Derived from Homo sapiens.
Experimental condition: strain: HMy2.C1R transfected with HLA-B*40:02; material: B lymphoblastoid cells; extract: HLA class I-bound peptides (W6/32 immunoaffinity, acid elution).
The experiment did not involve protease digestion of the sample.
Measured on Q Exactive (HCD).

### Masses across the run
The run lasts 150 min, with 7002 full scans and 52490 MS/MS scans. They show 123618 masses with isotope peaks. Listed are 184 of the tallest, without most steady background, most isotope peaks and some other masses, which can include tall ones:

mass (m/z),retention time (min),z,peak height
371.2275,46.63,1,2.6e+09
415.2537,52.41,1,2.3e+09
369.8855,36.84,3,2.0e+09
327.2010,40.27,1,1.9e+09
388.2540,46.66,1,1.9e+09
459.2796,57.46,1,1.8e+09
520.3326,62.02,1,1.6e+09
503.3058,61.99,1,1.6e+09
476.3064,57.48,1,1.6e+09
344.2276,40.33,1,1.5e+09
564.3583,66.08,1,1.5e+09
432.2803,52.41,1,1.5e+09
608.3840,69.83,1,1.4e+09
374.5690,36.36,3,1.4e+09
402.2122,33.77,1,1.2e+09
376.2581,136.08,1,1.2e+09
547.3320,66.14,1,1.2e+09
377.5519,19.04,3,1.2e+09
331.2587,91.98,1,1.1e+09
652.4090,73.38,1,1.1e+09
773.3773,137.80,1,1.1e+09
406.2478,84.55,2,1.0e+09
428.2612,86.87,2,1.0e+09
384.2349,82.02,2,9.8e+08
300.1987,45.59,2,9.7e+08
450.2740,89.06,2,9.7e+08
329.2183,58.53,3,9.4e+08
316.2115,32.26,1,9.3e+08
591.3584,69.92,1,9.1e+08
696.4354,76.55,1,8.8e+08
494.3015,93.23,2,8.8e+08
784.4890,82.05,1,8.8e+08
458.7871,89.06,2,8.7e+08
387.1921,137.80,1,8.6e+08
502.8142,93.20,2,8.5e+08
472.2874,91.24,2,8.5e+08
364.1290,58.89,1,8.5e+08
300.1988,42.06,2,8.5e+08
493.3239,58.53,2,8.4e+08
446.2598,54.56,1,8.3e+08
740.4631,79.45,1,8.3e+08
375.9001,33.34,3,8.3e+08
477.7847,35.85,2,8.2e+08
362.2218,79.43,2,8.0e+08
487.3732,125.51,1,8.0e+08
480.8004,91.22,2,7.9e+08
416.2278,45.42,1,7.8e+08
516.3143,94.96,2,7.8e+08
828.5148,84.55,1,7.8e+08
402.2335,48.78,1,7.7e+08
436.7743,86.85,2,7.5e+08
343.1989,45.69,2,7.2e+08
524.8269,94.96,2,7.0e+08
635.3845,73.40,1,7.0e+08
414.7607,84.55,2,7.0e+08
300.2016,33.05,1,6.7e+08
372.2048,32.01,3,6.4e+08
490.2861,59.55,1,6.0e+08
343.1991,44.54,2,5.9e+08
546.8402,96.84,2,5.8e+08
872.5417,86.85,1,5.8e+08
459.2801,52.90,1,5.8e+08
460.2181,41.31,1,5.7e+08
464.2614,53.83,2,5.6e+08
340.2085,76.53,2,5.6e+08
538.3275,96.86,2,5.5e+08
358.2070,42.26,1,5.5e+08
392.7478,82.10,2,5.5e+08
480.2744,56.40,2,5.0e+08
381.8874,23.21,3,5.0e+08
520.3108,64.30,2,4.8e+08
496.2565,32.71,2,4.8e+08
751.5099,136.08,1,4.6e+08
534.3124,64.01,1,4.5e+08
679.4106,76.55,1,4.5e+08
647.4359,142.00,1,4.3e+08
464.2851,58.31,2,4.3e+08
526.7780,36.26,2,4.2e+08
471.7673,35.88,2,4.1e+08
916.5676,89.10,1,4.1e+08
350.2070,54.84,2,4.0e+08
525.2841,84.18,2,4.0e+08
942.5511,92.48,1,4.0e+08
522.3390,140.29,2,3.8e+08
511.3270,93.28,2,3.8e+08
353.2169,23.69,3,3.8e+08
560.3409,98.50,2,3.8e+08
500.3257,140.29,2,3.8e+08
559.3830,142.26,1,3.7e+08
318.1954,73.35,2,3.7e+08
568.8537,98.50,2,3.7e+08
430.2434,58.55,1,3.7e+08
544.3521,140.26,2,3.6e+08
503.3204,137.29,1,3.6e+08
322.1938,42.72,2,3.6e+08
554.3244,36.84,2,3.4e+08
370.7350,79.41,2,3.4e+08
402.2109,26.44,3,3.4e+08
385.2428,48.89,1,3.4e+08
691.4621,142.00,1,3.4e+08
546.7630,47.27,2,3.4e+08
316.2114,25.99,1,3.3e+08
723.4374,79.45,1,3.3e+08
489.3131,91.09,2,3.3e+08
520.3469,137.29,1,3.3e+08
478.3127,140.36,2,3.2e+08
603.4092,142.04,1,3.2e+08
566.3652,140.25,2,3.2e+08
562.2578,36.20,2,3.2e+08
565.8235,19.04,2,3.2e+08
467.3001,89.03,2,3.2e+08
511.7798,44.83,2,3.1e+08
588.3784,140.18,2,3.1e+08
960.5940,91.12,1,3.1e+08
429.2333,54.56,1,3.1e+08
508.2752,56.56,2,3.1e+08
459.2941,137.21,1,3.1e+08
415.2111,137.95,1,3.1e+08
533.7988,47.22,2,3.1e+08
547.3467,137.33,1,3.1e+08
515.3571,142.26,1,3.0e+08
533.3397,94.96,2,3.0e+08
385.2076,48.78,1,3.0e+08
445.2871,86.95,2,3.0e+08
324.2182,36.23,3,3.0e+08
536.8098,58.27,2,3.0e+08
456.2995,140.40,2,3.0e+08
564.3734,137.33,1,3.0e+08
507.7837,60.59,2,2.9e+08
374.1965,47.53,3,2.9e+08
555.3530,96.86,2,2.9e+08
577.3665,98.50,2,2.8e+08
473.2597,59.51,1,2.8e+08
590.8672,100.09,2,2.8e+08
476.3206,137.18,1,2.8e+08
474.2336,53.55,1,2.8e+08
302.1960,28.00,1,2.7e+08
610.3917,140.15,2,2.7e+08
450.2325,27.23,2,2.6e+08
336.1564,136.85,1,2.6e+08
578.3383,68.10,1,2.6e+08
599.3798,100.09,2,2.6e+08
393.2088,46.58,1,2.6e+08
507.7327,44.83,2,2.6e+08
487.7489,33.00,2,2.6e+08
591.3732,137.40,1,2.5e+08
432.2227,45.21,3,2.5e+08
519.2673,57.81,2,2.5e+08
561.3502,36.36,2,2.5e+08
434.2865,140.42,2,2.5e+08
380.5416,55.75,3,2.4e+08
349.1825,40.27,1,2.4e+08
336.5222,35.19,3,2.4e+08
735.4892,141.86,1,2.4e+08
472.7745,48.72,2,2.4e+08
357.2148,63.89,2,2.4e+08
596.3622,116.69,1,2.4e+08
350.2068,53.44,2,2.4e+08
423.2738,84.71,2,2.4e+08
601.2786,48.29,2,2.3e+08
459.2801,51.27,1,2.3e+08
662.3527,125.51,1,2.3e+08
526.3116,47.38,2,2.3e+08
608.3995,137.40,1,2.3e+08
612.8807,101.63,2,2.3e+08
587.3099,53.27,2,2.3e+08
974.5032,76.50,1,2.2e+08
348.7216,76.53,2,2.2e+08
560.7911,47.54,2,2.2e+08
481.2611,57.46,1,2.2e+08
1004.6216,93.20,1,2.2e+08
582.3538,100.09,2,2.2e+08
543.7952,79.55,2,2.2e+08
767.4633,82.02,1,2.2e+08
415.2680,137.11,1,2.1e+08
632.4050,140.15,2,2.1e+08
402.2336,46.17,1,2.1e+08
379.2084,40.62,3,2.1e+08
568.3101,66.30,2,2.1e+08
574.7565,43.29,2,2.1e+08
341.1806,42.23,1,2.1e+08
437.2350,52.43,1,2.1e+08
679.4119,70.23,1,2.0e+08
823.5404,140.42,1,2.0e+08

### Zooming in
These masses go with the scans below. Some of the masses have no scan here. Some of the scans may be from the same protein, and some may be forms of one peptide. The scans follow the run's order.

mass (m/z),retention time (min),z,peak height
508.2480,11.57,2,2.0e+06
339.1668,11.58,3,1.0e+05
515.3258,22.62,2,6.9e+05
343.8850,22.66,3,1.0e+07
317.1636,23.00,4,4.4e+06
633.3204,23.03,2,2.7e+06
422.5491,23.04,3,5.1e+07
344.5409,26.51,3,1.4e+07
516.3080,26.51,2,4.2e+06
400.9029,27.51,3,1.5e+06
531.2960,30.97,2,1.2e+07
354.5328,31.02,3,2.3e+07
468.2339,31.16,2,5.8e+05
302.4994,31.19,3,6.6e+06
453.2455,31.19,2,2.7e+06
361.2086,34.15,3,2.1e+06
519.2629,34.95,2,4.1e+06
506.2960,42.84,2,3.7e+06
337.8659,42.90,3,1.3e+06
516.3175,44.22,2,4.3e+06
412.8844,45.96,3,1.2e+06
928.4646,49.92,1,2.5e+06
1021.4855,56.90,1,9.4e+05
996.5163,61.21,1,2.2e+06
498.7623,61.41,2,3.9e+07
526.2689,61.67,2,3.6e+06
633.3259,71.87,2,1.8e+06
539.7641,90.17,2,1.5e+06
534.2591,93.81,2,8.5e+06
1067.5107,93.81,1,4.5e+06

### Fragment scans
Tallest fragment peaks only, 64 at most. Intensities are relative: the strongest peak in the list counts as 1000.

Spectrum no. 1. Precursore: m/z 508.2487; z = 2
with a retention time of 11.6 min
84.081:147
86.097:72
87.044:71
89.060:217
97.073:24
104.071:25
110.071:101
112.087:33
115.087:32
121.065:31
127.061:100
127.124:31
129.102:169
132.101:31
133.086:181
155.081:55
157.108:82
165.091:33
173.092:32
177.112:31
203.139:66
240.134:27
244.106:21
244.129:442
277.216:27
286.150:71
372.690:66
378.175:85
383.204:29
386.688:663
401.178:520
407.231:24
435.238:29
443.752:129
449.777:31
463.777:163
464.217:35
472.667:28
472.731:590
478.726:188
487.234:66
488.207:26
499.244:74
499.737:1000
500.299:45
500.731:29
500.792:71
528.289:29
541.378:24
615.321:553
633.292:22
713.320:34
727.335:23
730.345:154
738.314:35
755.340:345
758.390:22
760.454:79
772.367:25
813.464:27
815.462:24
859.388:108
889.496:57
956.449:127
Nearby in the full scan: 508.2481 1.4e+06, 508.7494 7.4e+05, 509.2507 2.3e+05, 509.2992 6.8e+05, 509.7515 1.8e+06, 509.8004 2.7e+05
Peptide: REDSQRPGA, probability 99%
Protein: Heterogeneous nuclear ribonucleoprotein A1 (HNRNPA1, P09651) (or a close relative)
Fragment ions: R-17 immonium 112.087; int(PG) 155.081; y(3) 244.129; b(2) 286.150; b(6)-17^2+ 378.175; y(4)-17 383.204; b(6)^2+ 386.688; b(3) 401.178; b(4) 488.207; precursor-18^2+ 499.244; precursor-17^2+ 499.737; y(5) 528.289; y(6) 615.321; y(7)-17 713.320; y(7) 730.345; b(6)-17 755.340; b(6) 772.367; y(8) 859.388

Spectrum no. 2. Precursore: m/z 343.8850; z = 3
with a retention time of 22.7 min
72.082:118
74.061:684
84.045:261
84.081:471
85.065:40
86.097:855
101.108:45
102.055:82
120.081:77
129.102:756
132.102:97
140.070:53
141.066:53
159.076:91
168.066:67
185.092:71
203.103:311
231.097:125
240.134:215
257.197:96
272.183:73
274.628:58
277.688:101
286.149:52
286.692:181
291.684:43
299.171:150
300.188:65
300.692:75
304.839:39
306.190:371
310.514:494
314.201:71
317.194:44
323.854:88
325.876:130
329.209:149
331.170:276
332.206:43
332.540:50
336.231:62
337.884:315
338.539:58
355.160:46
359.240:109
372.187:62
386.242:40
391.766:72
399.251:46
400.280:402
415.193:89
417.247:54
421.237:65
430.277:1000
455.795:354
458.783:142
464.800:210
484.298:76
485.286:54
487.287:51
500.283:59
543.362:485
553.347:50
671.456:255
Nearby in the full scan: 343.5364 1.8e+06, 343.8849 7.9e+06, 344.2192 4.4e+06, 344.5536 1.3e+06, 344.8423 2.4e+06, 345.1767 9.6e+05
Peptide: TEKKIARAL, probability 99%
Protein: RNA polymerase II-associated protein 3 (RPAP3, Q9H6T3)
Fragment ions: a(1) 74.061; E-18 immonium 84.045; K-17 immonium 84.081; L/I immonium 86.097; K immonium 101.108; E immonium 102.055; y(1) 132.102; a(2) 203.103; b(2) 231.097; int(KK) 257.197; y(5)^2+ 272.183; b(5)-18^2+ 291.684; b(5)^2+ 300.692; y(6)^2+ 336.231; precursor-18^3+ 337.884; y(3) 359.240; int(EKK) 386.242; y(7)-17^2+ 391.766; y(7)^2+ 400.280; y(4) 430.277; y(8)-18^2+ 455.795; y(8)^2+ 464.800; b(4) 487.287; y(5) 543.362; y(6) 671.456

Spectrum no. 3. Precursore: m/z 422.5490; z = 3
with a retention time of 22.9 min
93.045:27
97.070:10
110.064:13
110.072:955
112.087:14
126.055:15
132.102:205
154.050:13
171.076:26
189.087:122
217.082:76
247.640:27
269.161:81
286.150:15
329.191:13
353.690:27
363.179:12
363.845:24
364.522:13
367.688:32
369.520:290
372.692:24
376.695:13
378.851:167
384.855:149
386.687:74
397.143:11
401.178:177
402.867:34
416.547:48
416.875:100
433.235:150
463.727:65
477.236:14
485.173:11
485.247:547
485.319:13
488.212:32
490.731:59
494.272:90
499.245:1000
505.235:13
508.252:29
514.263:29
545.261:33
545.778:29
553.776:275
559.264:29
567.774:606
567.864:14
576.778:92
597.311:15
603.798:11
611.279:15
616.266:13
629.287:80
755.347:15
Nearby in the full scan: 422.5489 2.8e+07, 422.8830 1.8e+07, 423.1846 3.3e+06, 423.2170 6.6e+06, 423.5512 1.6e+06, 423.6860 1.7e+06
Compared with scan 1, this peptide measures about 250.14 Da heavier. Shared peaks include scan 1's b(2), b(3), b(4) and b(6)^2+. Shifted by that mass: scan 1's y(3) to 494.272 (y(5) here).
Peptide: REDSQRPGAHL, probability 99%
Protein: Heterogeneous nuclear ribonucleoprotein A1 (HNRNPA1, P09651) (or a close relative)
Fragment ions: H immonium 110.072; R-17 immonium 112.087; y(1) 132.102; y(5)^2+ 247.640; y(2) 269.161; b(2) 286.150; int(PGAH) 363.179; b(6)^2+ 386.687; b(3) 401.178; precursor-18^3+ 416.547; precursor-17^3+ 416.875; y(8)^2+ 433.235; b(8)^2+ 463.727; b(4) 488.212; b(9)-17^2+ 490.731; y(5) 494.272; b(9)^2+ 499.245; b(10)-17^2+ 559.264; b(10)^2+ 567.774; b(5) 616.266; b(6)-17 755.347

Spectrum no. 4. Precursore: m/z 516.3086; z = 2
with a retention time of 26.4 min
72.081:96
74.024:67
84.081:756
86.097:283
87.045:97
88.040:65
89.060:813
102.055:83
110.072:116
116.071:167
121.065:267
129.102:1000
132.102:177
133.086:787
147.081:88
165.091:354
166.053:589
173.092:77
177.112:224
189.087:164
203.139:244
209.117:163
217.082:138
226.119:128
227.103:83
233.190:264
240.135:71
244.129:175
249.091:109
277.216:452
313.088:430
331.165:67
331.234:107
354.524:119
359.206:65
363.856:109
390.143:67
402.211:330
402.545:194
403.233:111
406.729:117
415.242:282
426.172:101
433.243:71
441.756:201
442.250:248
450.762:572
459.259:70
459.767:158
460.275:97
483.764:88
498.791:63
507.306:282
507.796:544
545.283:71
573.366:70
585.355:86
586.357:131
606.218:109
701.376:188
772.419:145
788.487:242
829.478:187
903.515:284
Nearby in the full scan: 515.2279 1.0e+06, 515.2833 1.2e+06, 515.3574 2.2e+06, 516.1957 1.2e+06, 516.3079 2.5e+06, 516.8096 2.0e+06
Peptide: KDSKLEKAL, probability 99%
Protein: Poly [ADP-ribose] polymerase 1 (PARP1, P09874)
Fragment ions: K-17 immonium 84.081; L/I immonium 86.097; D immonium 88.040; E immonium 102.055; y(1) 132.102; y(2) 203.139; b(2)-18 226.119; b(2)-17 227.103; b(2) 244.129; y(3) 331.234; b(7)-17^2+ 406.729; b(7)^2+ 415.242; b(8)-18^2+ 441.756; b(8)-17^2+ 442.250; b(8)^2+ 450.762; b(4) 459.259; y(4) 460.275; precursor-18^2+ 507.306; precursor-17^2+ 507.796; y(5) 573.366; b(6) 701.376; y(7) 788.487; b(7) 829.478; y(8) 903.515

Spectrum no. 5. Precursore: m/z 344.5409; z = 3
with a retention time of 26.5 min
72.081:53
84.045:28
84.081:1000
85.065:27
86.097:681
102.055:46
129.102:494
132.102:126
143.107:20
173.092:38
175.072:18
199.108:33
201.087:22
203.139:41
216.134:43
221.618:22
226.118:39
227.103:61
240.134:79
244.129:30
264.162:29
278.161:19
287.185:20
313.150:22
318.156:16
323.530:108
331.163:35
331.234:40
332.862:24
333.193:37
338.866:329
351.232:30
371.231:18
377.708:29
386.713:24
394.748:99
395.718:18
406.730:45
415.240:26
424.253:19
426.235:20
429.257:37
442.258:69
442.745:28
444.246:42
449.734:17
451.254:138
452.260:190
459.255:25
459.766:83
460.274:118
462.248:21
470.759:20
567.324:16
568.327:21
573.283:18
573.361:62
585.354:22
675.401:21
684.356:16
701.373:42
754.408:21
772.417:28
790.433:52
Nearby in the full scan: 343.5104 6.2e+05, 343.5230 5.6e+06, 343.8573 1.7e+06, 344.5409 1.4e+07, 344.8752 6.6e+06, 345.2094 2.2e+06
Same neutral mass as scan 4, at another charge and at about the same time. Recurring here: that scan's b(2), b(4), b(7)^2+, y(1), y(2), y(3), y(4) and y(5).
Peptide: KDSKLEKAL, probability 99%
Protein: Poly [ADP-ribose] polymerase 1 (PARP1, P09874)
Fragment ions: E-18 immonium 84.045; K-17 immonium 84.081; L/I immonium 86.097; E immonium 102.055; y(1) 132.102; y(2) 203.139; a(2) 216.134; b(4)-17^2+ 221.618; b(2)-18 226.118; b(2)-17 227.103; b(2) 244.129; b(5)-17^2+ 278.161; y(5)^2+ 287.185; b(3)-18 313.150; b(3) 331.163; y(3) 331.234; precursor-17^3+ 338.866; y(6)^2+ 351.232; int(KLE) 371.231; y(7)^2+ 394.748; b(7)-17^2+ 406.730; b(7)^2+ 415.240; int(DSKL) 444.246; y(8)^2+ 452.260; b(4) 459.255; y(4) 460.274; y(5) 573.361; b(6)-17 684.356

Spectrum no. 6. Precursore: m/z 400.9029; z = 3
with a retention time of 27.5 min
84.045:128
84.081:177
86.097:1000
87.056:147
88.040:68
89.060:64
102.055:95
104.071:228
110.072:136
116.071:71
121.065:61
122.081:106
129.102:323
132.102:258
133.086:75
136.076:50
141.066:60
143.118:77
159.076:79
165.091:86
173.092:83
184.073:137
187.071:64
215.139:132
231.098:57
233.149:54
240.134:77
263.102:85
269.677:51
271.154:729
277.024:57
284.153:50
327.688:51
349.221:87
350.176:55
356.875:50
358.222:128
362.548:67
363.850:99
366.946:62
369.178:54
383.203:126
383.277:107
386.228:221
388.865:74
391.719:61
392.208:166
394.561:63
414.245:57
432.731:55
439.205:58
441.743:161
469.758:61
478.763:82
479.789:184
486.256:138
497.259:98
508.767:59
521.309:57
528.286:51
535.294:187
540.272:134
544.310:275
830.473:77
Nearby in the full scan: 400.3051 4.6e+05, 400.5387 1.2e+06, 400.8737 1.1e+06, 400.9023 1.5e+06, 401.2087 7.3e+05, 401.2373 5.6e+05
Peptide: LEKDEKRAVL, probability 98%
Protein: S-adenosylmethionine sensor upstream of mTORC1 (SAMTOR, Q1RMZ1)
Fragment ions: E-18 immonium 84.045; K-17 immonium 84.081; L/I immonium 86.097; D immonium 88.040; E immonium 102.055; y(1) 132.102; a(2) 215.139; y(6)-18^2+ 349.221; y(6)^2+ 358.222; int(EKR) 414.245; b(7)-17^2+ 441.743; y(8)^2+ 479.789; b(4) 486.256; b(9)^2+ 535.294; y(9)^2+ 544.310; y(7) 830.473

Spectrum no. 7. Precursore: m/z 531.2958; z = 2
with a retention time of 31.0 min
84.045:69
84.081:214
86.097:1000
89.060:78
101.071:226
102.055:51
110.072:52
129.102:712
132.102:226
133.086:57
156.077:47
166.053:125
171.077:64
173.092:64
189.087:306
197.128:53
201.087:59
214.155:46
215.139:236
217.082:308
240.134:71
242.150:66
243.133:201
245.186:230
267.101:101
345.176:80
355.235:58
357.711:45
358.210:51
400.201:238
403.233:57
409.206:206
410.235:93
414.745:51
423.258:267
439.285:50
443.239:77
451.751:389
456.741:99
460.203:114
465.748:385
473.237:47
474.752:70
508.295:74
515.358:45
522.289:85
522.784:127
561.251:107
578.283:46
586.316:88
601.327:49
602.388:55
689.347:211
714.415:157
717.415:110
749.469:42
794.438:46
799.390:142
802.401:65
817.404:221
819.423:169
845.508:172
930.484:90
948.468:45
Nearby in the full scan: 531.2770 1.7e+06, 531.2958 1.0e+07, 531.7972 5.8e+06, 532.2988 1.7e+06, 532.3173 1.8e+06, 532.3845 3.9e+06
Peptide: SEKDTKQIL, probability 99%
Protein: RuvB-like 2 (RUVBL2, Q9Y230)
Fragment ions: E-18 immonium 84.045; K-17 immonium 84.081; L/I immonium 86.097; Q immonium 101.071; E immonium 102.055; y(1) 132.102; a(2) 189.087; int(QI-28) 214.155; b(2) 217.082; int(QI) 242.150; y(2) 245.186; b(3) 345.176; y(3)-18 355.235; int(TKQ) 358.210; b(7)-18^2+ 400.201; b(7)^2+ 409.206; y(7)-17^2+ 414.745; y(7)^2+ 423.258; b(8)-18^2+ 456.741; b(4) 460.203; b(8)^2+ 465.748; int(DTKQ) 473.237; precursor-18^2+ 522.289; precursor-17^2+ 522.784; b(5) 561.251; y(5) 602.388; b(6) 689.347; y(6) 717.415; b(7)-18 799.390; b(7) 817.404; y(7) 845.508; b(8) 930.484

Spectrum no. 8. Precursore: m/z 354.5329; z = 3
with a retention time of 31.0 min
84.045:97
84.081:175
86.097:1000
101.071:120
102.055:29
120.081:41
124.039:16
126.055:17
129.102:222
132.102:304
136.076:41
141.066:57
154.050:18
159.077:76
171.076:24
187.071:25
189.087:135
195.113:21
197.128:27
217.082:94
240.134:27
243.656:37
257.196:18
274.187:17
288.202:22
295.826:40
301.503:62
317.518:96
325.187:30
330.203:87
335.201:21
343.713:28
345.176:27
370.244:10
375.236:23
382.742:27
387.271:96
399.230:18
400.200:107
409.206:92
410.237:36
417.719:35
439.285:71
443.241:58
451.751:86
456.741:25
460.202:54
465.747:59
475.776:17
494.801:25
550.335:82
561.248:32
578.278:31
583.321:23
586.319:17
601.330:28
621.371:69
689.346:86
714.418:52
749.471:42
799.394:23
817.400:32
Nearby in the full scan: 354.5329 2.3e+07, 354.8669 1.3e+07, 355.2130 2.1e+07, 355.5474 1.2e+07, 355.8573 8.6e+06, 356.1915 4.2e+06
The same neutral mass as scan 7, in a different charge state and at about the same time. The peaks in common include that scan's b(3), b(4), b(5), b(6), b(7), b(7)^2+, b(8)^2+ and y(1).
Peptide: SEKDTKQIL, probability 99%
Protein: RuvB-like 2 (RUVBL2, Q9Y230)
Fragment ions: E-18 immonium 84.045; K-17 immonium 84.081; L/I immonium 86.097; Q immonium 101.071; E immonium 102.055; y(1) 132.102; a(2) 189.087; b(2) 217.082; b(3) 345.176; int(KQI) 370.244; b(7)-18^2+ 400.200; b(7)^2+ 409.206; b(8)-18^2+ 456.741; b(4) 460.202; b(8)^2+ 465.747; b(5) 561.248; b(6) 689.346; b(7)-18 799.394; b(7) 817.400
Another precursor seems to contribute: GEKKAYVRL (3+, m/z 355.21): b(2) 187.071; y(2) 288.202; y(3) 387.271; y(4) 550.335; y(5) 621.371; y(6) 749.471

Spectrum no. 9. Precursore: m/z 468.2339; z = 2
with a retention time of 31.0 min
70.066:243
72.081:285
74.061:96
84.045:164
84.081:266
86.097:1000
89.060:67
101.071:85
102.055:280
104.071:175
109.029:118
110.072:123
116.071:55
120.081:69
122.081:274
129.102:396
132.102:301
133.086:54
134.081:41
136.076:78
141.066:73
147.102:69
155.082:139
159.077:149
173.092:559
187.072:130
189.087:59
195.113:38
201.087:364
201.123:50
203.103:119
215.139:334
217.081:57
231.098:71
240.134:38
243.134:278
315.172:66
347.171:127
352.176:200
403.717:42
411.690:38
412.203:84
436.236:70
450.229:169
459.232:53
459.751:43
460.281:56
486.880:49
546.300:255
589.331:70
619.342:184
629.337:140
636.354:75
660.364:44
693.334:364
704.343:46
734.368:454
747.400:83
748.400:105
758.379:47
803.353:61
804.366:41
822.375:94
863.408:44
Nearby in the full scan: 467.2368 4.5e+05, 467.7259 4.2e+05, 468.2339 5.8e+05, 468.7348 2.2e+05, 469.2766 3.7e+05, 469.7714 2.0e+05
Peptide: LEM[Oxidation]GNRSL, probability 98%
Protein: PAS domain-containing serine/threonine-protein kinase (PASK, Q96RG2)
Fragment ions: E-18 immonium 84.045; L/I immonium 86.097; E immonium 102.055; y(1) 132.102; y(2)-18 201.123; a(2) 215.139; b(2) 243.134; y(6)-64^2+ 315.172; y(6)^2+ 347.171; y(7)^2+ 411.690; precursor-64^2+ 436.236; precursor-18^2+ 459.232; y(5) 546.300; y(6)-64 629.337; y(6) 693.334; y(7)-64 758.379; b(7) 804.366; y(7) 822.375

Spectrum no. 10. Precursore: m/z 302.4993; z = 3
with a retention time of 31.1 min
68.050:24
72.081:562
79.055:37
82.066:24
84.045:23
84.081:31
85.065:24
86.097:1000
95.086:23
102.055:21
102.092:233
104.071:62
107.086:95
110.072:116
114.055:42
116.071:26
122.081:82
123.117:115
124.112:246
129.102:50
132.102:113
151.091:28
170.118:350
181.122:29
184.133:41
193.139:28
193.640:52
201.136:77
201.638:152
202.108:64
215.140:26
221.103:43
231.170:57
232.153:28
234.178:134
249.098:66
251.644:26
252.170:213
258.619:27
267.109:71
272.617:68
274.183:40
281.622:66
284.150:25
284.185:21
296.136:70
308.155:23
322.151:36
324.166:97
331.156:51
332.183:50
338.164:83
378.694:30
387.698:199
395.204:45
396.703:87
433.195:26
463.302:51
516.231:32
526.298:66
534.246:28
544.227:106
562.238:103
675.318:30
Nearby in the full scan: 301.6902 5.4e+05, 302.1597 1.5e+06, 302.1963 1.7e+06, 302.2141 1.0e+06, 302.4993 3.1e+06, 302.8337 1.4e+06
Peptide: LEHSAHVL, probability 99%
Protein: Poly [ADP-ribose] polymerase 1 (PARP1, P09874)
Fragment ions: V immonium 72.081; E-18 immonium 84.045; L/I immonium 86.097; E immonium 102.055; H immonium 110.072; y(1) 132.102; a(2) 215.140; y(2) 231.170; int(EH-18) 249.098; int(EH) 267.109; int(HSA) 296.136; y(6)^2+ 332.183; b(6)^2+ 338.164; b(7)-18^2+ 378.694; b(7)^2+ 387.698; int(SAHV) 395.204; y(7)^2+ 396.703; int(HSAH) 433.195; y(5) 526.298; b(6) 675.318

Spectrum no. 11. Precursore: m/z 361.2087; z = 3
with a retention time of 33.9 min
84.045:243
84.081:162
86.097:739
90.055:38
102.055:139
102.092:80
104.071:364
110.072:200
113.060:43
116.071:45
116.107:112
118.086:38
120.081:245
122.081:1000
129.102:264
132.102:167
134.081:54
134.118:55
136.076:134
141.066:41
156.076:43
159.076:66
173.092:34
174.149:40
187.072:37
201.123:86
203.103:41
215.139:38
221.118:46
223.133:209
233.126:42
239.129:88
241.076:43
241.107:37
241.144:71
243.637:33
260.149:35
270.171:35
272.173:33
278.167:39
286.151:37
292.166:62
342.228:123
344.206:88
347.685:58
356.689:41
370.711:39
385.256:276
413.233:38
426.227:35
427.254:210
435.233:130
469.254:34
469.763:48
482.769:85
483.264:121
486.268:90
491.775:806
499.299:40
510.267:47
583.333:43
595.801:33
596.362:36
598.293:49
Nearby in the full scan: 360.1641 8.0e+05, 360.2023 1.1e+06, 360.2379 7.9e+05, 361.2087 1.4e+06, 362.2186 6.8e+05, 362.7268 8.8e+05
Peptide: VERTPNPRL, probability 99%
Protein: MAPK regulated corepressor interacting protein 2 (MCRIP2, Q9BUT9)
Fragment ions: E-18 immonium 84.045; L/I immonium 86.097; E immonium 102.055; y(1) 132.102; a(2) 201.123; b(4)^2+ 243.637; b(5)^2+ 292.166; y(3) 385.256; y(7)^2+ 427.254; int(RTPN) 469.254; y(8)-18^2+ 482.769; y(8)-17^2+ 483.264; b(4) 486.268; y(8)^2+ 491.775; y(4) 499.299

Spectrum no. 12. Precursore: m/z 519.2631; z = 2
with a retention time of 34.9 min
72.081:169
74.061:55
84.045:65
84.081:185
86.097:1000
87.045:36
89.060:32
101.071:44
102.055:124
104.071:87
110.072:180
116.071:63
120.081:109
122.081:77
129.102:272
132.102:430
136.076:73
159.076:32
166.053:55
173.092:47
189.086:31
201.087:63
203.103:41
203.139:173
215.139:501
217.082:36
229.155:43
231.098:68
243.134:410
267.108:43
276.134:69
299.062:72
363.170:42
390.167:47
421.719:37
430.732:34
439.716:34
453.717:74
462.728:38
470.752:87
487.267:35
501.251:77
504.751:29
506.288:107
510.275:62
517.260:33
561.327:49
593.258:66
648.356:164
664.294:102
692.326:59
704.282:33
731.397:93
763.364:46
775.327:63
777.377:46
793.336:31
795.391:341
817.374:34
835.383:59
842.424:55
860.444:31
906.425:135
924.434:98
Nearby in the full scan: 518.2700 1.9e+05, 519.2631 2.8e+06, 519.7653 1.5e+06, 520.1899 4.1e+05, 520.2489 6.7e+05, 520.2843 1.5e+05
Peptide: LEM[Oxidation]SKTEAL, probability 99%
Protein: RuvB-like 2 (RUVBL2, Q9Y230)
Fragment ions: T immonium 74.061; E-18 immonium 84.045; K-17 immonium 84.081; L/I immonium 86.097; E immonium 102.055; y(1) 132.102; int(EA-28) 173.092; int(EA) 201.087; int(TE-28) 203.103; y(2) 203.139; a(2) 215.139; int(TE) 231.098; b(2) 243.134; int(M[Oxidation]SK) 363.170; b(3) 390.167; b(8)^2+ 453.717; precursor-64^2+ 487.267; y(5) 561.327; y(6) 648.356; y(7)-64 731.397; y(7)-18 777.377; y(7) 795.391; b(7)-18 817.374; b(7) 835.383; b(8)-64 842.424; b(8) 906.425; y(8) 924.434

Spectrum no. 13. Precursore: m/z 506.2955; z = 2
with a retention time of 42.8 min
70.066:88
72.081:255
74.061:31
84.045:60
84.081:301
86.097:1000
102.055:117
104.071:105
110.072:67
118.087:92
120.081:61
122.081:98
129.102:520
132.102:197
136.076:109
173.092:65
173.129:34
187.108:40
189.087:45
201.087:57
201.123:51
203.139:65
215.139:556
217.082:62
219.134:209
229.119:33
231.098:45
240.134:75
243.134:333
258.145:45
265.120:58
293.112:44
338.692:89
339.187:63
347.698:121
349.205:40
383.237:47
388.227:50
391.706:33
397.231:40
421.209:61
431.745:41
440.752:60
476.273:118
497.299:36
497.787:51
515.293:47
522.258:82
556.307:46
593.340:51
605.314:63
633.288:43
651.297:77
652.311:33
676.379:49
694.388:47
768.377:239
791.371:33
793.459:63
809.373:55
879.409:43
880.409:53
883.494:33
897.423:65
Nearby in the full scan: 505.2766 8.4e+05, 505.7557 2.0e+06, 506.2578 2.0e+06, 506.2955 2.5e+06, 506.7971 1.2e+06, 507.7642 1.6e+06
Peptide: KEVVHTVSL, probability 99%
Protein: RuvB-like 2 (RUVBL2, Q9Y230)
Fragment ions: V immonium 72.081; T immonium 74.061; E-18 immonium 84.045; K-17 immonium 84.081; L/I immonium 86.097; E immonium 102.055; H immonium 110.072; y(1) 132.102; y(2)-18 201.123; y(2) 219.134; b(2)-18 240.134; b(2) 258.145; b(6)-18^2+ 338.692; b(6)-17^2+ 339.187; b(6)^2+ 347.698; b(7)-18^2+ 388.227; b(7)^2+ 397.231; b(8)-18^2+ 431.745; b(8)^2+ 440.752; precursor-17^2+ 497.787; y(5) 556.307; b(5) 593.340; b(6)-18 676.379; b(6) 694.388; b(7) 793.459; y(8) 883.494

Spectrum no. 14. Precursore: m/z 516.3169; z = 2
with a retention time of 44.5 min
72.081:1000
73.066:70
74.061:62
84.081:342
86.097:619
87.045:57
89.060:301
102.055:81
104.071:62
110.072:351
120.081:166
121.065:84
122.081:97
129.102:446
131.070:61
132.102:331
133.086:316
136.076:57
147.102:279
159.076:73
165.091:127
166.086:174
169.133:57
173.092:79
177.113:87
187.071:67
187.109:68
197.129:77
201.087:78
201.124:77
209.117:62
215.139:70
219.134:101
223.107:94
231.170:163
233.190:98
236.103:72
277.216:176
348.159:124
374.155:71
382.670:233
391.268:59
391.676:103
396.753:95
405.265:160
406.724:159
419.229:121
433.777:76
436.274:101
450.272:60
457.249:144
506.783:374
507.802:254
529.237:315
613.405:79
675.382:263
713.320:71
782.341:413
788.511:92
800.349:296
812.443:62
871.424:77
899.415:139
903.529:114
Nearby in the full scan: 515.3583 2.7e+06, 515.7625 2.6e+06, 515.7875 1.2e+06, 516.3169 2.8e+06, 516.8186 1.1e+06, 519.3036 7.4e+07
Peptide: KDKKLPVGF, probability 99%
Protein: Hexokinase-1 (HK1, P19367)
Fragment ions: V immonium 72.081; K-17 immonium 84.081; L/I immonium 86.097; F immonium 120.081; y(1) 166.086; y(2) 223.107; b(7)-17^2+ 396.753; b(7)^2+ 405.265; y(4) 419.229; b(8)^2+ 433.777; precursor-17^2+ 507.802; b(5) 613.405; y(8) 903.529

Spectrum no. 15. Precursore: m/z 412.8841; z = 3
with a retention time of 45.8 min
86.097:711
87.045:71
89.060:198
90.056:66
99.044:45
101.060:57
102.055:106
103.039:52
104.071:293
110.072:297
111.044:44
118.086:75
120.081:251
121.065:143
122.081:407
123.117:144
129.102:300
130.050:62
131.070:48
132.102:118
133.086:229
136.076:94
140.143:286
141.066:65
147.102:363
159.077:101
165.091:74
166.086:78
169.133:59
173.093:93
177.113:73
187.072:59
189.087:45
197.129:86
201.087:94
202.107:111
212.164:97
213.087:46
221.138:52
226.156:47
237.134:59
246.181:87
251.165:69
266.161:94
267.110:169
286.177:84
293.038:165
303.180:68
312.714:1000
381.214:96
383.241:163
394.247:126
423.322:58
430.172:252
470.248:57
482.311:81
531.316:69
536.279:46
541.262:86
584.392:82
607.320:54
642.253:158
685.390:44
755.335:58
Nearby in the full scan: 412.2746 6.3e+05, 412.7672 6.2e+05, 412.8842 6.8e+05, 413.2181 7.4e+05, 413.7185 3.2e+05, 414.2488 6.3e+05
Peptide: HEYPDLVHKV, probability 99%
Protein: Protein ABHD8 (ABHD8, Q96I13)
Fragment ions: L/I immonium 86.097; E immonium 102.055; H immonium 110.072; y(1) 118.086; Y immonium 136.076; y(2) 246.181; b(2) 267.110; y(3) 383.241; b(3) 430.172; y(4) 482.311; b(5) 642.253; b(6) 755.335

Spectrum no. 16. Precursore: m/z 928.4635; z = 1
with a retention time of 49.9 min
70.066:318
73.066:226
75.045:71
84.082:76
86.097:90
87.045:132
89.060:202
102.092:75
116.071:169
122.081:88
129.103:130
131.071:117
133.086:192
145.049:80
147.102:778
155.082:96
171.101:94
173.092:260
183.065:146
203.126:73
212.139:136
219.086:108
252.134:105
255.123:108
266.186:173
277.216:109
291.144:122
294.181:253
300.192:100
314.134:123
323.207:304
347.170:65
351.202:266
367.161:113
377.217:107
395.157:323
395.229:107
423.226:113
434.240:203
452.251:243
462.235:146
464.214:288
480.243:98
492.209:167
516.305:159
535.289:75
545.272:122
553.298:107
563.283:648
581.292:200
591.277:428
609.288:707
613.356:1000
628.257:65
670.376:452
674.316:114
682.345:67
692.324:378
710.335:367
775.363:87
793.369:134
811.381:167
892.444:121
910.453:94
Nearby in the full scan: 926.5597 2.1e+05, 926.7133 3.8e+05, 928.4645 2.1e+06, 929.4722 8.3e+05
Peptide: EEGPPVTTV, probability 99%
Protein: Pyruvate dehydrogenase E1 component subunit alpha, somatic form, mitochondrial (PDHA1, P08559) (or a close relative)
Fragment ions: P immonium 70.066; int(GPP) 252.134; int(PPV) 294.181; int(GPPV) 351.202; b(4)-18 395.157; int(PPVT) 395.229; b(5)-18 492.209; y(5) 516.305; a(6) 581.292; b(6)-18 591.277; b(6) 609.288; y(6) 613.356; y(7) 670.376; a(7) 682.345; b(7)-18 692.324; b(7) 710.335; b(8)-18 793.369; b(8) 811.381; precursor-18 910.453

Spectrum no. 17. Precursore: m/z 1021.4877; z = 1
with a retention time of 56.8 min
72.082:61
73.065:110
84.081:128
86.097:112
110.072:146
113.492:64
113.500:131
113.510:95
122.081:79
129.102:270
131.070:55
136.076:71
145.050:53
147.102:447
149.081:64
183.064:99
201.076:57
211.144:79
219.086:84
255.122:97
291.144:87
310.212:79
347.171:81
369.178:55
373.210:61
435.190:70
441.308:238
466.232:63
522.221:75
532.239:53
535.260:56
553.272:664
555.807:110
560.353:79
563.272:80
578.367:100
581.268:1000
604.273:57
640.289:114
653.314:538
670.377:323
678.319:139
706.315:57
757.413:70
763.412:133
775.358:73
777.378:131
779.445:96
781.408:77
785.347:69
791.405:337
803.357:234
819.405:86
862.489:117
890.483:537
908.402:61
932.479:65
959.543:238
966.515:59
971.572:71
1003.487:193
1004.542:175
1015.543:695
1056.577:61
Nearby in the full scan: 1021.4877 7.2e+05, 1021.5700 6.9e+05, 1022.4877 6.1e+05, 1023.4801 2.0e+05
Peptide: [Gln->pyro-Glu]-QEKPSSYSL, probability 99%
Protein: Centrosomal protein of 104 kDa (CEP104, O60308)
Fragment ions: K-17 immonium 84.081; L/I immonium 86.097; Y immonium 136.076; b(3) 369.178; int(PSSY) 435.190; b(4) 466.232; int(PSSYS) 522.221; b(6) 640.289; y(6) 653.314; a(7) 775.358; y(7) 781.408; b(7)-18 785.347; b(7) 803.357
Another precursor seems to contribute: IESNHPIVL (1+, m/z 1021.57): y(4) 441.308; y(5) 578.367; b(5) 581.268; b(6) 678.319; y(7) 779.445; b(7) 791.405

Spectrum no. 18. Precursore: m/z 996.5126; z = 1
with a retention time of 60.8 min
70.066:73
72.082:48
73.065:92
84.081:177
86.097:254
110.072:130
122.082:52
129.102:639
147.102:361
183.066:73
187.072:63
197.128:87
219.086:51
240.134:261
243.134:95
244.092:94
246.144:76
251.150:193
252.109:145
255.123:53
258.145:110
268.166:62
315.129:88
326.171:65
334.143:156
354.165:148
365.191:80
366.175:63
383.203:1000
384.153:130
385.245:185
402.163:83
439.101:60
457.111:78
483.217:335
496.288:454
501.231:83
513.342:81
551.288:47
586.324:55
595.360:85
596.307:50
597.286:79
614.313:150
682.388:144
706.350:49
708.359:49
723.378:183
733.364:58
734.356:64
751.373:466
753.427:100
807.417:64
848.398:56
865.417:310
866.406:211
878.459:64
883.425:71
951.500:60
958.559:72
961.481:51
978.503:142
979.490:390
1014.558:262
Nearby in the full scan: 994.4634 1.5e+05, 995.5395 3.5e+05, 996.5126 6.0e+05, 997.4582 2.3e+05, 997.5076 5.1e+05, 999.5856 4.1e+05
Peptide: NEASVLHNL, probability 99%
Protein: Myosin-9 (MYH9, P35579) (or a close relative)
Fragment ions: V immonium 72.082; L/I immonium 86.097; H immonium 110.072; int(ASV-18) 240.134; b(2) 244.092; y(2) 246.144; int(LH) 251.150; int(HN) 252.109; int(ASV) 258.145; b(3) 315.129; y(3)-18 365.191; y(3) 383.203; b(4)-18 384.153; b(4) 402.163; b(5)-18 483.217; y(4) 496.288; b(5) 501.231; a(6) 586.324; y(5) 595.360; b(6)-18 596.307; b(6)-17 597.286; b(6) 614.313; y(6) 682.388; a(7) 723.378; b(7)-18 733.364; b(7) 751.373; y(7) 753.427; b(8) 865.417; precursor-18 978.503; precursor-17 979.490

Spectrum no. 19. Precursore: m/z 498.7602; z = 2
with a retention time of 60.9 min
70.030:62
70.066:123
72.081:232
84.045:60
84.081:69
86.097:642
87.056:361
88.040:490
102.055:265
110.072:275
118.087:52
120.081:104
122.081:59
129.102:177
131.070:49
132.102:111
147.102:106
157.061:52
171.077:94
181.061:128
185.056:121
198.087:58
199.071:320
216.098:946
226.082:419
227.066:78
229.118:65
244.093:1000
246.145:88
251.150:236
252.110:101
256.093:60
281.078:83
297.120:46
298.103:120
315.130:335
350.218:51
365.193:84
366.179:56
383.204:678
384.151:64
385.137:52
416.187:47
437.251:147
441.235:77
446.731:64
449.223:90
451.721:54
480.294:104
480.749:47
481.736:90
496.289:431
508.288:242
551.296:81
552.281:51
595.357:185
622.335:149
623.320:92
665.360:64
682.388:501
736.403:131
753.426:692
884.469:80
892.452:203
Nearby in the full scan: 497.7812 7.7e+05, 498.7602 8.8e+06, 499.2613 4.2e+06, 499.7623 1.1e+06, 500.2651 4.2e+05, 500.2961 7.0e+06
The same neutral mass as scan 18, in a different charge state and at about the same time. The peaks in common include scan 18's b(2), b(3), y(2), y(3), y(4), y(5), y(6) and y(7).
Peptide: NEASVLHNL, probability 99%
Protein: Myosin-9 (MYH9, P35579) (or a close relative)
Fragment ions: V immonium 72.081; E-18 immonium 84.045; L/I immonium 86.097; a(1) 87.056; E immonium 102.055; H immonium 110.072; y(1) 132.102; a(2) 216.098; b(2)-18 226.082; b(2)-17 227.066; y(2)-17 229.118; b(2) 244.093; y(2) 246.145; int(LH) 251.150; int(HN) 252.110; b(3)-18 297.120; b(3)-17 298.103; b(3) 315.130; int(VLH) 350.218; y(3)-18 365.193; y(3)-17 366.179; y(3) 383.204; b(4)-18 384.151; b(4)-17 385.137; int(SVLH) 437.251; y(4) 496.289; y(5) 595.357; y(6)-17 665.360; y(6) 682.388; y(7)-17 736.403; y(7) 753.426

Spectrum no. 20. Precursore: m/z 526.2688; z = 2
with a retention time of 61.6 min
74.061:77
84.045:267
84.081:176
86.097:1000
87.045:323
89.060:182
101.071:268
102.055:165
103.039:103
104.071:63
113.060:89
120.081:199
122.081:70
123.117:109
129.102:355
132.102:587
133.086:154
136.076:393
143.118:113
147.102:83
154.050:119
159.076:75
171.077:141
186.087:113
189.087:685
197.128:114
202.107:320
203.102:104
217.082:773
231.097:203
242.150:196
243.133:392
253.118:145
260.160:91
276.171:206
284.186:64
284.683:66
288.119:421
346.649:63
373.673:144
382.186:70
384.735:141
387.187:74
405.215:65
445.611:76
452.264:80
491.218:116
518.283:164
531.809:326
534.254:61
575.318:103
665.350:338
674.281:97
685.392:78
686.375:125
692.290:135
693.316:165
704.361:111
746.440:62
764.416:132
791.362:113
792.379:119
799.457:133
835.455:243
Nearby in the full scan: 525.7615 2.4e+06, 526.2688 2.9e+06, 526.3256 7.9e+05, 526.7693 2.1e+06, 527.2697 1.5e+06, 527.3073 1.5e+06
Peptide: SEAVFKEEL, probability 99%
Protein: Centrosomal protein of 104 kDa (CEP104, O60308)
Fragment ions: E-18 immonium 84.045; K-17 immonium 84.081; L/I immonium 86.097; E immonium 102.055; F immonium 120.081; y(1) 132.102; a(2) 189.087; b(2) 217.082; y(2)-18 243.133; int(FK) 276.171; b(3) 288.119; b(4) 387.187; int(FKE) 405.215; y(4) 518.283; b(5) 534.254; y(5) 665.350; y(6) 764.416; y(7) 835.455

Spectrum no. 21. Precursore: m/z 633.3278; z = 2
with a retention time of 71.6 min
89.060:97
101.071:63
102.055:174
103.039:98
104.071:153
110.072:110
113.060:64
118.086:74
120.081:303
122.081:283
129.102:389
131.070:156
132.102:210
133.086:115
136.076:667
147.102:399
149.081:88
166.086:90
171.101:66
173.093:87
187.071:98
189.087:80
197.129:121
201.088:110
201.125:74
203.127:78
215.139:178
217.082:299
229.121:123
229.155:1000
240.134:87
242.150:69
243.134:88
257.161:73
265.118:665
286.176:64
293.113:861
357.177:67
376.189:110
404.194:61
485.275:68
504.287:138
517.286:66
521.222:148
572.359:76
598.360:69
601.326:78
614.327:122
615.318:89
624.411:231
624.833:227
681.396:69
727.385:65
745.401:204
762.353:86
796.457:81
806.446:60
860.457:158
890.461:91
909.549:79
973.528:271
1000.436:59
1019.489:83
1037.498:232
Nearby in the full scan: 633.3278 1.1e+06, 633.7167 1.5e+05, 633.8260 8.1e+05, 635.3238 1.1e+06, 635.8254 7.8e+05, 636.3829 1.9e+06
Peptide: YEIDLQKM[Oxidation]PL, probability 99%
Protein: Poly [ADP-ribose] polymerase 1 (PARP1, P09874)
Fragment ions: Q immonium 101.071; E immonium 102.055; y(1) 132.102; Y immonium 136.076; int(EI-28) 215.139; y(2) 229.155; int(LQ) 242.150; int(EI) 243.134; int(QK) 257.161; a(2) 265.118; b(2) 293.113; int(DLQ) 357.177; y(3) 376.189; int(QKM[Oxidation]) 404.194; int(DLQK) 485.275; y(4) 504.287; b(4) 521.222; precursor-64^2+ 601.326; y(5)-17 615.318; b(6) 762.353; y(7)-64 796.457; y(7) 860.457; b(7) 890.461; y(8) 973.528; b(8)-18 1019.489; b(8) 1037.498

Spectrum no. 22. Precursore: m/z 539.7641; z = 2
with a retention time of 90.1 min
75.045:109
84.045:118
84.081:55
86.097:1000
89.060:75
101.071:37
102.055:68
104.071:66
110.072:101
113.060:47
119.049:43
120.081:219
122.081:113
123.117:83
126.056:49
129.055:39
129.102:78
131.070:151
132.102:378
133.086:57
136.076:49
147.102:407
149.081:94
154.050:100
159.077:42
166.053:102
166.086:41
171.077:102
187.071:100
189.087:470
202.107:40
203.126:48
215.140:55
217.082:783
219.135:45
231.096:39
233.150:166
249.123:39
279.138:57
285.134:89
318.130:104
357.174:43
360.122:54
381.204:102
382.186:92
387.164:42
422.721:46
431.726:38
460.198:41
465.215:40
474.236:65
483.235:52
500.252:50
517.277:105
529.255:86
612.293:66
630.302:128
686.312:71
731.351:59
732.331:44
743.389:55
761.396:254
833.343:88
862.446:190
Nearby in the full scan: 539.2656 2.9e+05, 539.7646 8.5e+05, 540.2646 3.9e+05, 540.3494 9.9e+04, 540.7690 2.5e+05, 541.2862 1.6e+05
Peptide: SETPFHFTL, probability 95%
Protein: TP53-binding protein 1 (TP53BP1, Q12888)
Fragment ions: E-18 immonium 84.045; L/I immonium 86.097; E immonium 102.055; H immonium 110.072; F immonium 120.081; y(1) 132.102; a(2) 189.087; y(2)-18 215.140; b(2) 217.082; int(ET) 231.096; y(2) 233.150; int(FT) 249.123; int(FH) 285.134; b(3) 318.130; y(6)^2+ 381.204; int(PFH) 382.186; y(7)-18^2+ 422.721; y(7)^2+ 431.726; b(8)-18^2+ 465.215; int(TPFH) 483.235; y(4) 517.277; int(PFHF) 529.255; int(PFHFT) 630.302; y(6)-18 743.389; y(6) 761.396; y(7) 862.446

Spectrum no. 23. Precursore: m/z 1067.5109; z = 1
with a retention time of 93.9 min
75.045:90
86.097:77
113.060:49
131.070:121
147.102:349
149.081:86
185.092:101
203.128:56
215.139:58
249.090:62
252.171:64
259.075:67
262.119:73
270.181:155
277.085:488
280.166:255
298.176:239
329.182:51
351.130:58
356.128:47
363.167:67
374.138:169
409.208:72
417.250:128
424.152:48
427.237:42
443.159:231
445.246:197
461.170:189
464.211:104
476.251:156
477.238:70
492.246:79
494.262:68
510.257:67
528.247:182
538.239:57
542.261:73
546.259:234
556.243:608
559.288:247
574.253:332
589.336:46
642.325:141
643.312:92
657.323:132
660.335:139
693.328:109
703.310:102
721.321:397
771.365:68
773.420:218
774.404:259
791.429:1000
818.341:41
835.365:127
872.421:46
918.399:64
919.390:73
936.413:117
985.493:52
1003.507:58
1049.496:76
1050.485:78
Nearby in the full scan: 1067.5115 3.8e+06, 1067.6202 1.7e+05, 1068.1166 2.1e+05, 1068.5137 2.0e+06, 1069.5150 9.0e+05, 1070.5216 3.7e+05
Peptide: M[Oxidation]EPSIFNTL, probability 99%
Protein: Negative elongation factor C/D (NELFCD, Q8IXH7)
Fragment ions: L/I immonium 86.097; int(PS) 185.092; y(2)-18 215.139; a(2) 249.090; int(FN) 262.119; b(2) 277.085; int(PSI-18) 280.166; int(PSI) 298.176; y(3)-18 329.182; int(FNT) 363.167; b(3) 374.138; b(4)-18 443.159; int(PSIF) 445.246; b(4) 461.170; y(4)-18 476.251; y(4)-17 477.238; y(4) 494.262; b(5)-64 510.257; a(5) 546.259; b(5)-18 556.243; int(PSIFN) 559.288; b(5) 574.253; y(5)-18 589.336; b(6)-64 657.323; int(PSIFNT) 660.335; a(6) 693.328; b(6)-18 703.310; b(6) 721.321; b(7)-64 771.365; y(7)-18 773.420; y(7)-17 774.404; y(7) 791.429; b(7)-17 818.341; b(7) 835.365; b(8)-18 918.399; b(8)-17 919.390; b(8) 936.413; precursor-64 1003.507; precursor-18 1049.496; precursor-17 1050.485

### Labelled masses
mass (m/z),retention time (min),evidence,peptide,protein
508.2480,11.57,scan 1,REDSQRPGA,HNRNPA1 (or a close relative)
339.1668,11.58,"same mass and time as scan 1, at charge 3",REDSQRPGA,HNRNPA1 (or a close relative)
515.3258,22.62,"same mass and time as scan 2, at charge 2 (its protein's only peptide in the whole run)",TEKKIARAL,RPAP3 (rests on one peptide)
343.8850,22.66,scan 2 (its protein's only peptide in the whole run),TEKKIARAL,RPAP3 (rests on one peptide)
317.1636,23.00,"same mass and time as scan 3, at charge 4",REDSQRPGAHL,HNRNPA1 (or a close relative)
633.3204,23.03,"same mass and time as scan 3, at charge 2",REDSQRPGAHL,HNRNPA1 (or a close relative)
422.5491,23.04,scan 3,REDSQRPGAHL,HNRNPA1 (or a close relative)
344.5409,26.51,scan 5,KDSKLEKAL,PARP1
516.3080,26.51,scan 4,KDSKLEKAL,PARP1
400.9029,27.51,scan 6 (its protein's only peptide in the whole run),LEKDEKRAVL,SAMTOR (rests on one peptide)
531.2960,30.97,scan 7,SEKDTKQIL,RUVBL2
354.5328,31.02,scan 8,SEKDTKQIL,RUVBL2
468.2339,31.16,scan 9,LEM[Oxidation]GNRSL,PASK
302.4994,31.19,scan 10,LEHSAHVL,PARP1
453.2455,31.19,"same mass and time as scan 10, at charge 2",LEHSAHVL,PARP1
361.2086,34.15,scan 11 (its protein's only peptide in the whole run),VERTPNPRL,MCRIP2 (rests on one peptide)
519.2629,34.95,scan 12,LEM[Oxidation]SKTEAL,RUVBL2
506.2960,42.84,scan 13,KEVVHTVSL,RUVBL2
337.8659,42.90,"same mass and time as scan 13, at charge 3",KEVVHTVSL,RUVBL2
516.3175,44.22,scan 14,KDKKLPVGF,HK1
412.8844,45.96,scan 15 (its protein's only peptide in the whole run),HEYPDLVHKV,ABHD8 (rests on one peptide)
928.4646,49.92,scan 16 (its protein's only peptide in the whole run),EEGPPVTTV,PDHA1 (or a close relative) (rests on one peptide)
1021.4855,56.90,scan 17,[Gln->pyro-Glu]-QEKPSSYSL,CEP104
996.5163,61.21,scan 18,NEASVLHNL,MYH9 (or a close relative)
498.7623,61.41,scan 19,NEASVLHNL,MYH9 (or a close relative)
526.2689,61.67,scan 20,SEAVFKEEL,CEP104
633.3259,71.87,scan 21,YEIDLQKM[Oxidation]PL,PARP1
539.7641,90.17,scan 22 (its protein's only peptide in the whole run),SETPFHFTL,TP53BP1 (rests on one peptide)
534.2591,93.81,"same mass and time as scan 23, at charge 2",M[Oxidation]EPSIFNTL,NELFCD
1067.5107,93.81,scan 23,M[Oxidation]EPSIFNTL,NELFCD

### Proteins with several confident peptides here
- Scans 1 and 3: 2 peptides of Heterogeneous nuclear ribonucleoprotein A1 (HNRNPA1, P09651). These scans cover residues 92-102 of its 372 residues. Each could also come from a close relative.
- Scans 4, 5, 10 and 21: 3 peptides of Poly [ADP-ribose] polymerase 1 (PARP1, P09874). These scans cover residues 230-238, 539-546 and 689-698 of its 1014 residues.
- Scans 7, 8, 12 and 13: 3 peptides of RuvB-like 2 (RUVBL2, Q9Y230). These scans cover residues 111-119, 236-244 and 363-371 of its 463 residues.
- Scans 17 and 20: 2 peptides of Centrosomal protein of 104 kDa (CEP104, O60308). These scans cover residues 342-350 and 816-824 of its 925 residues.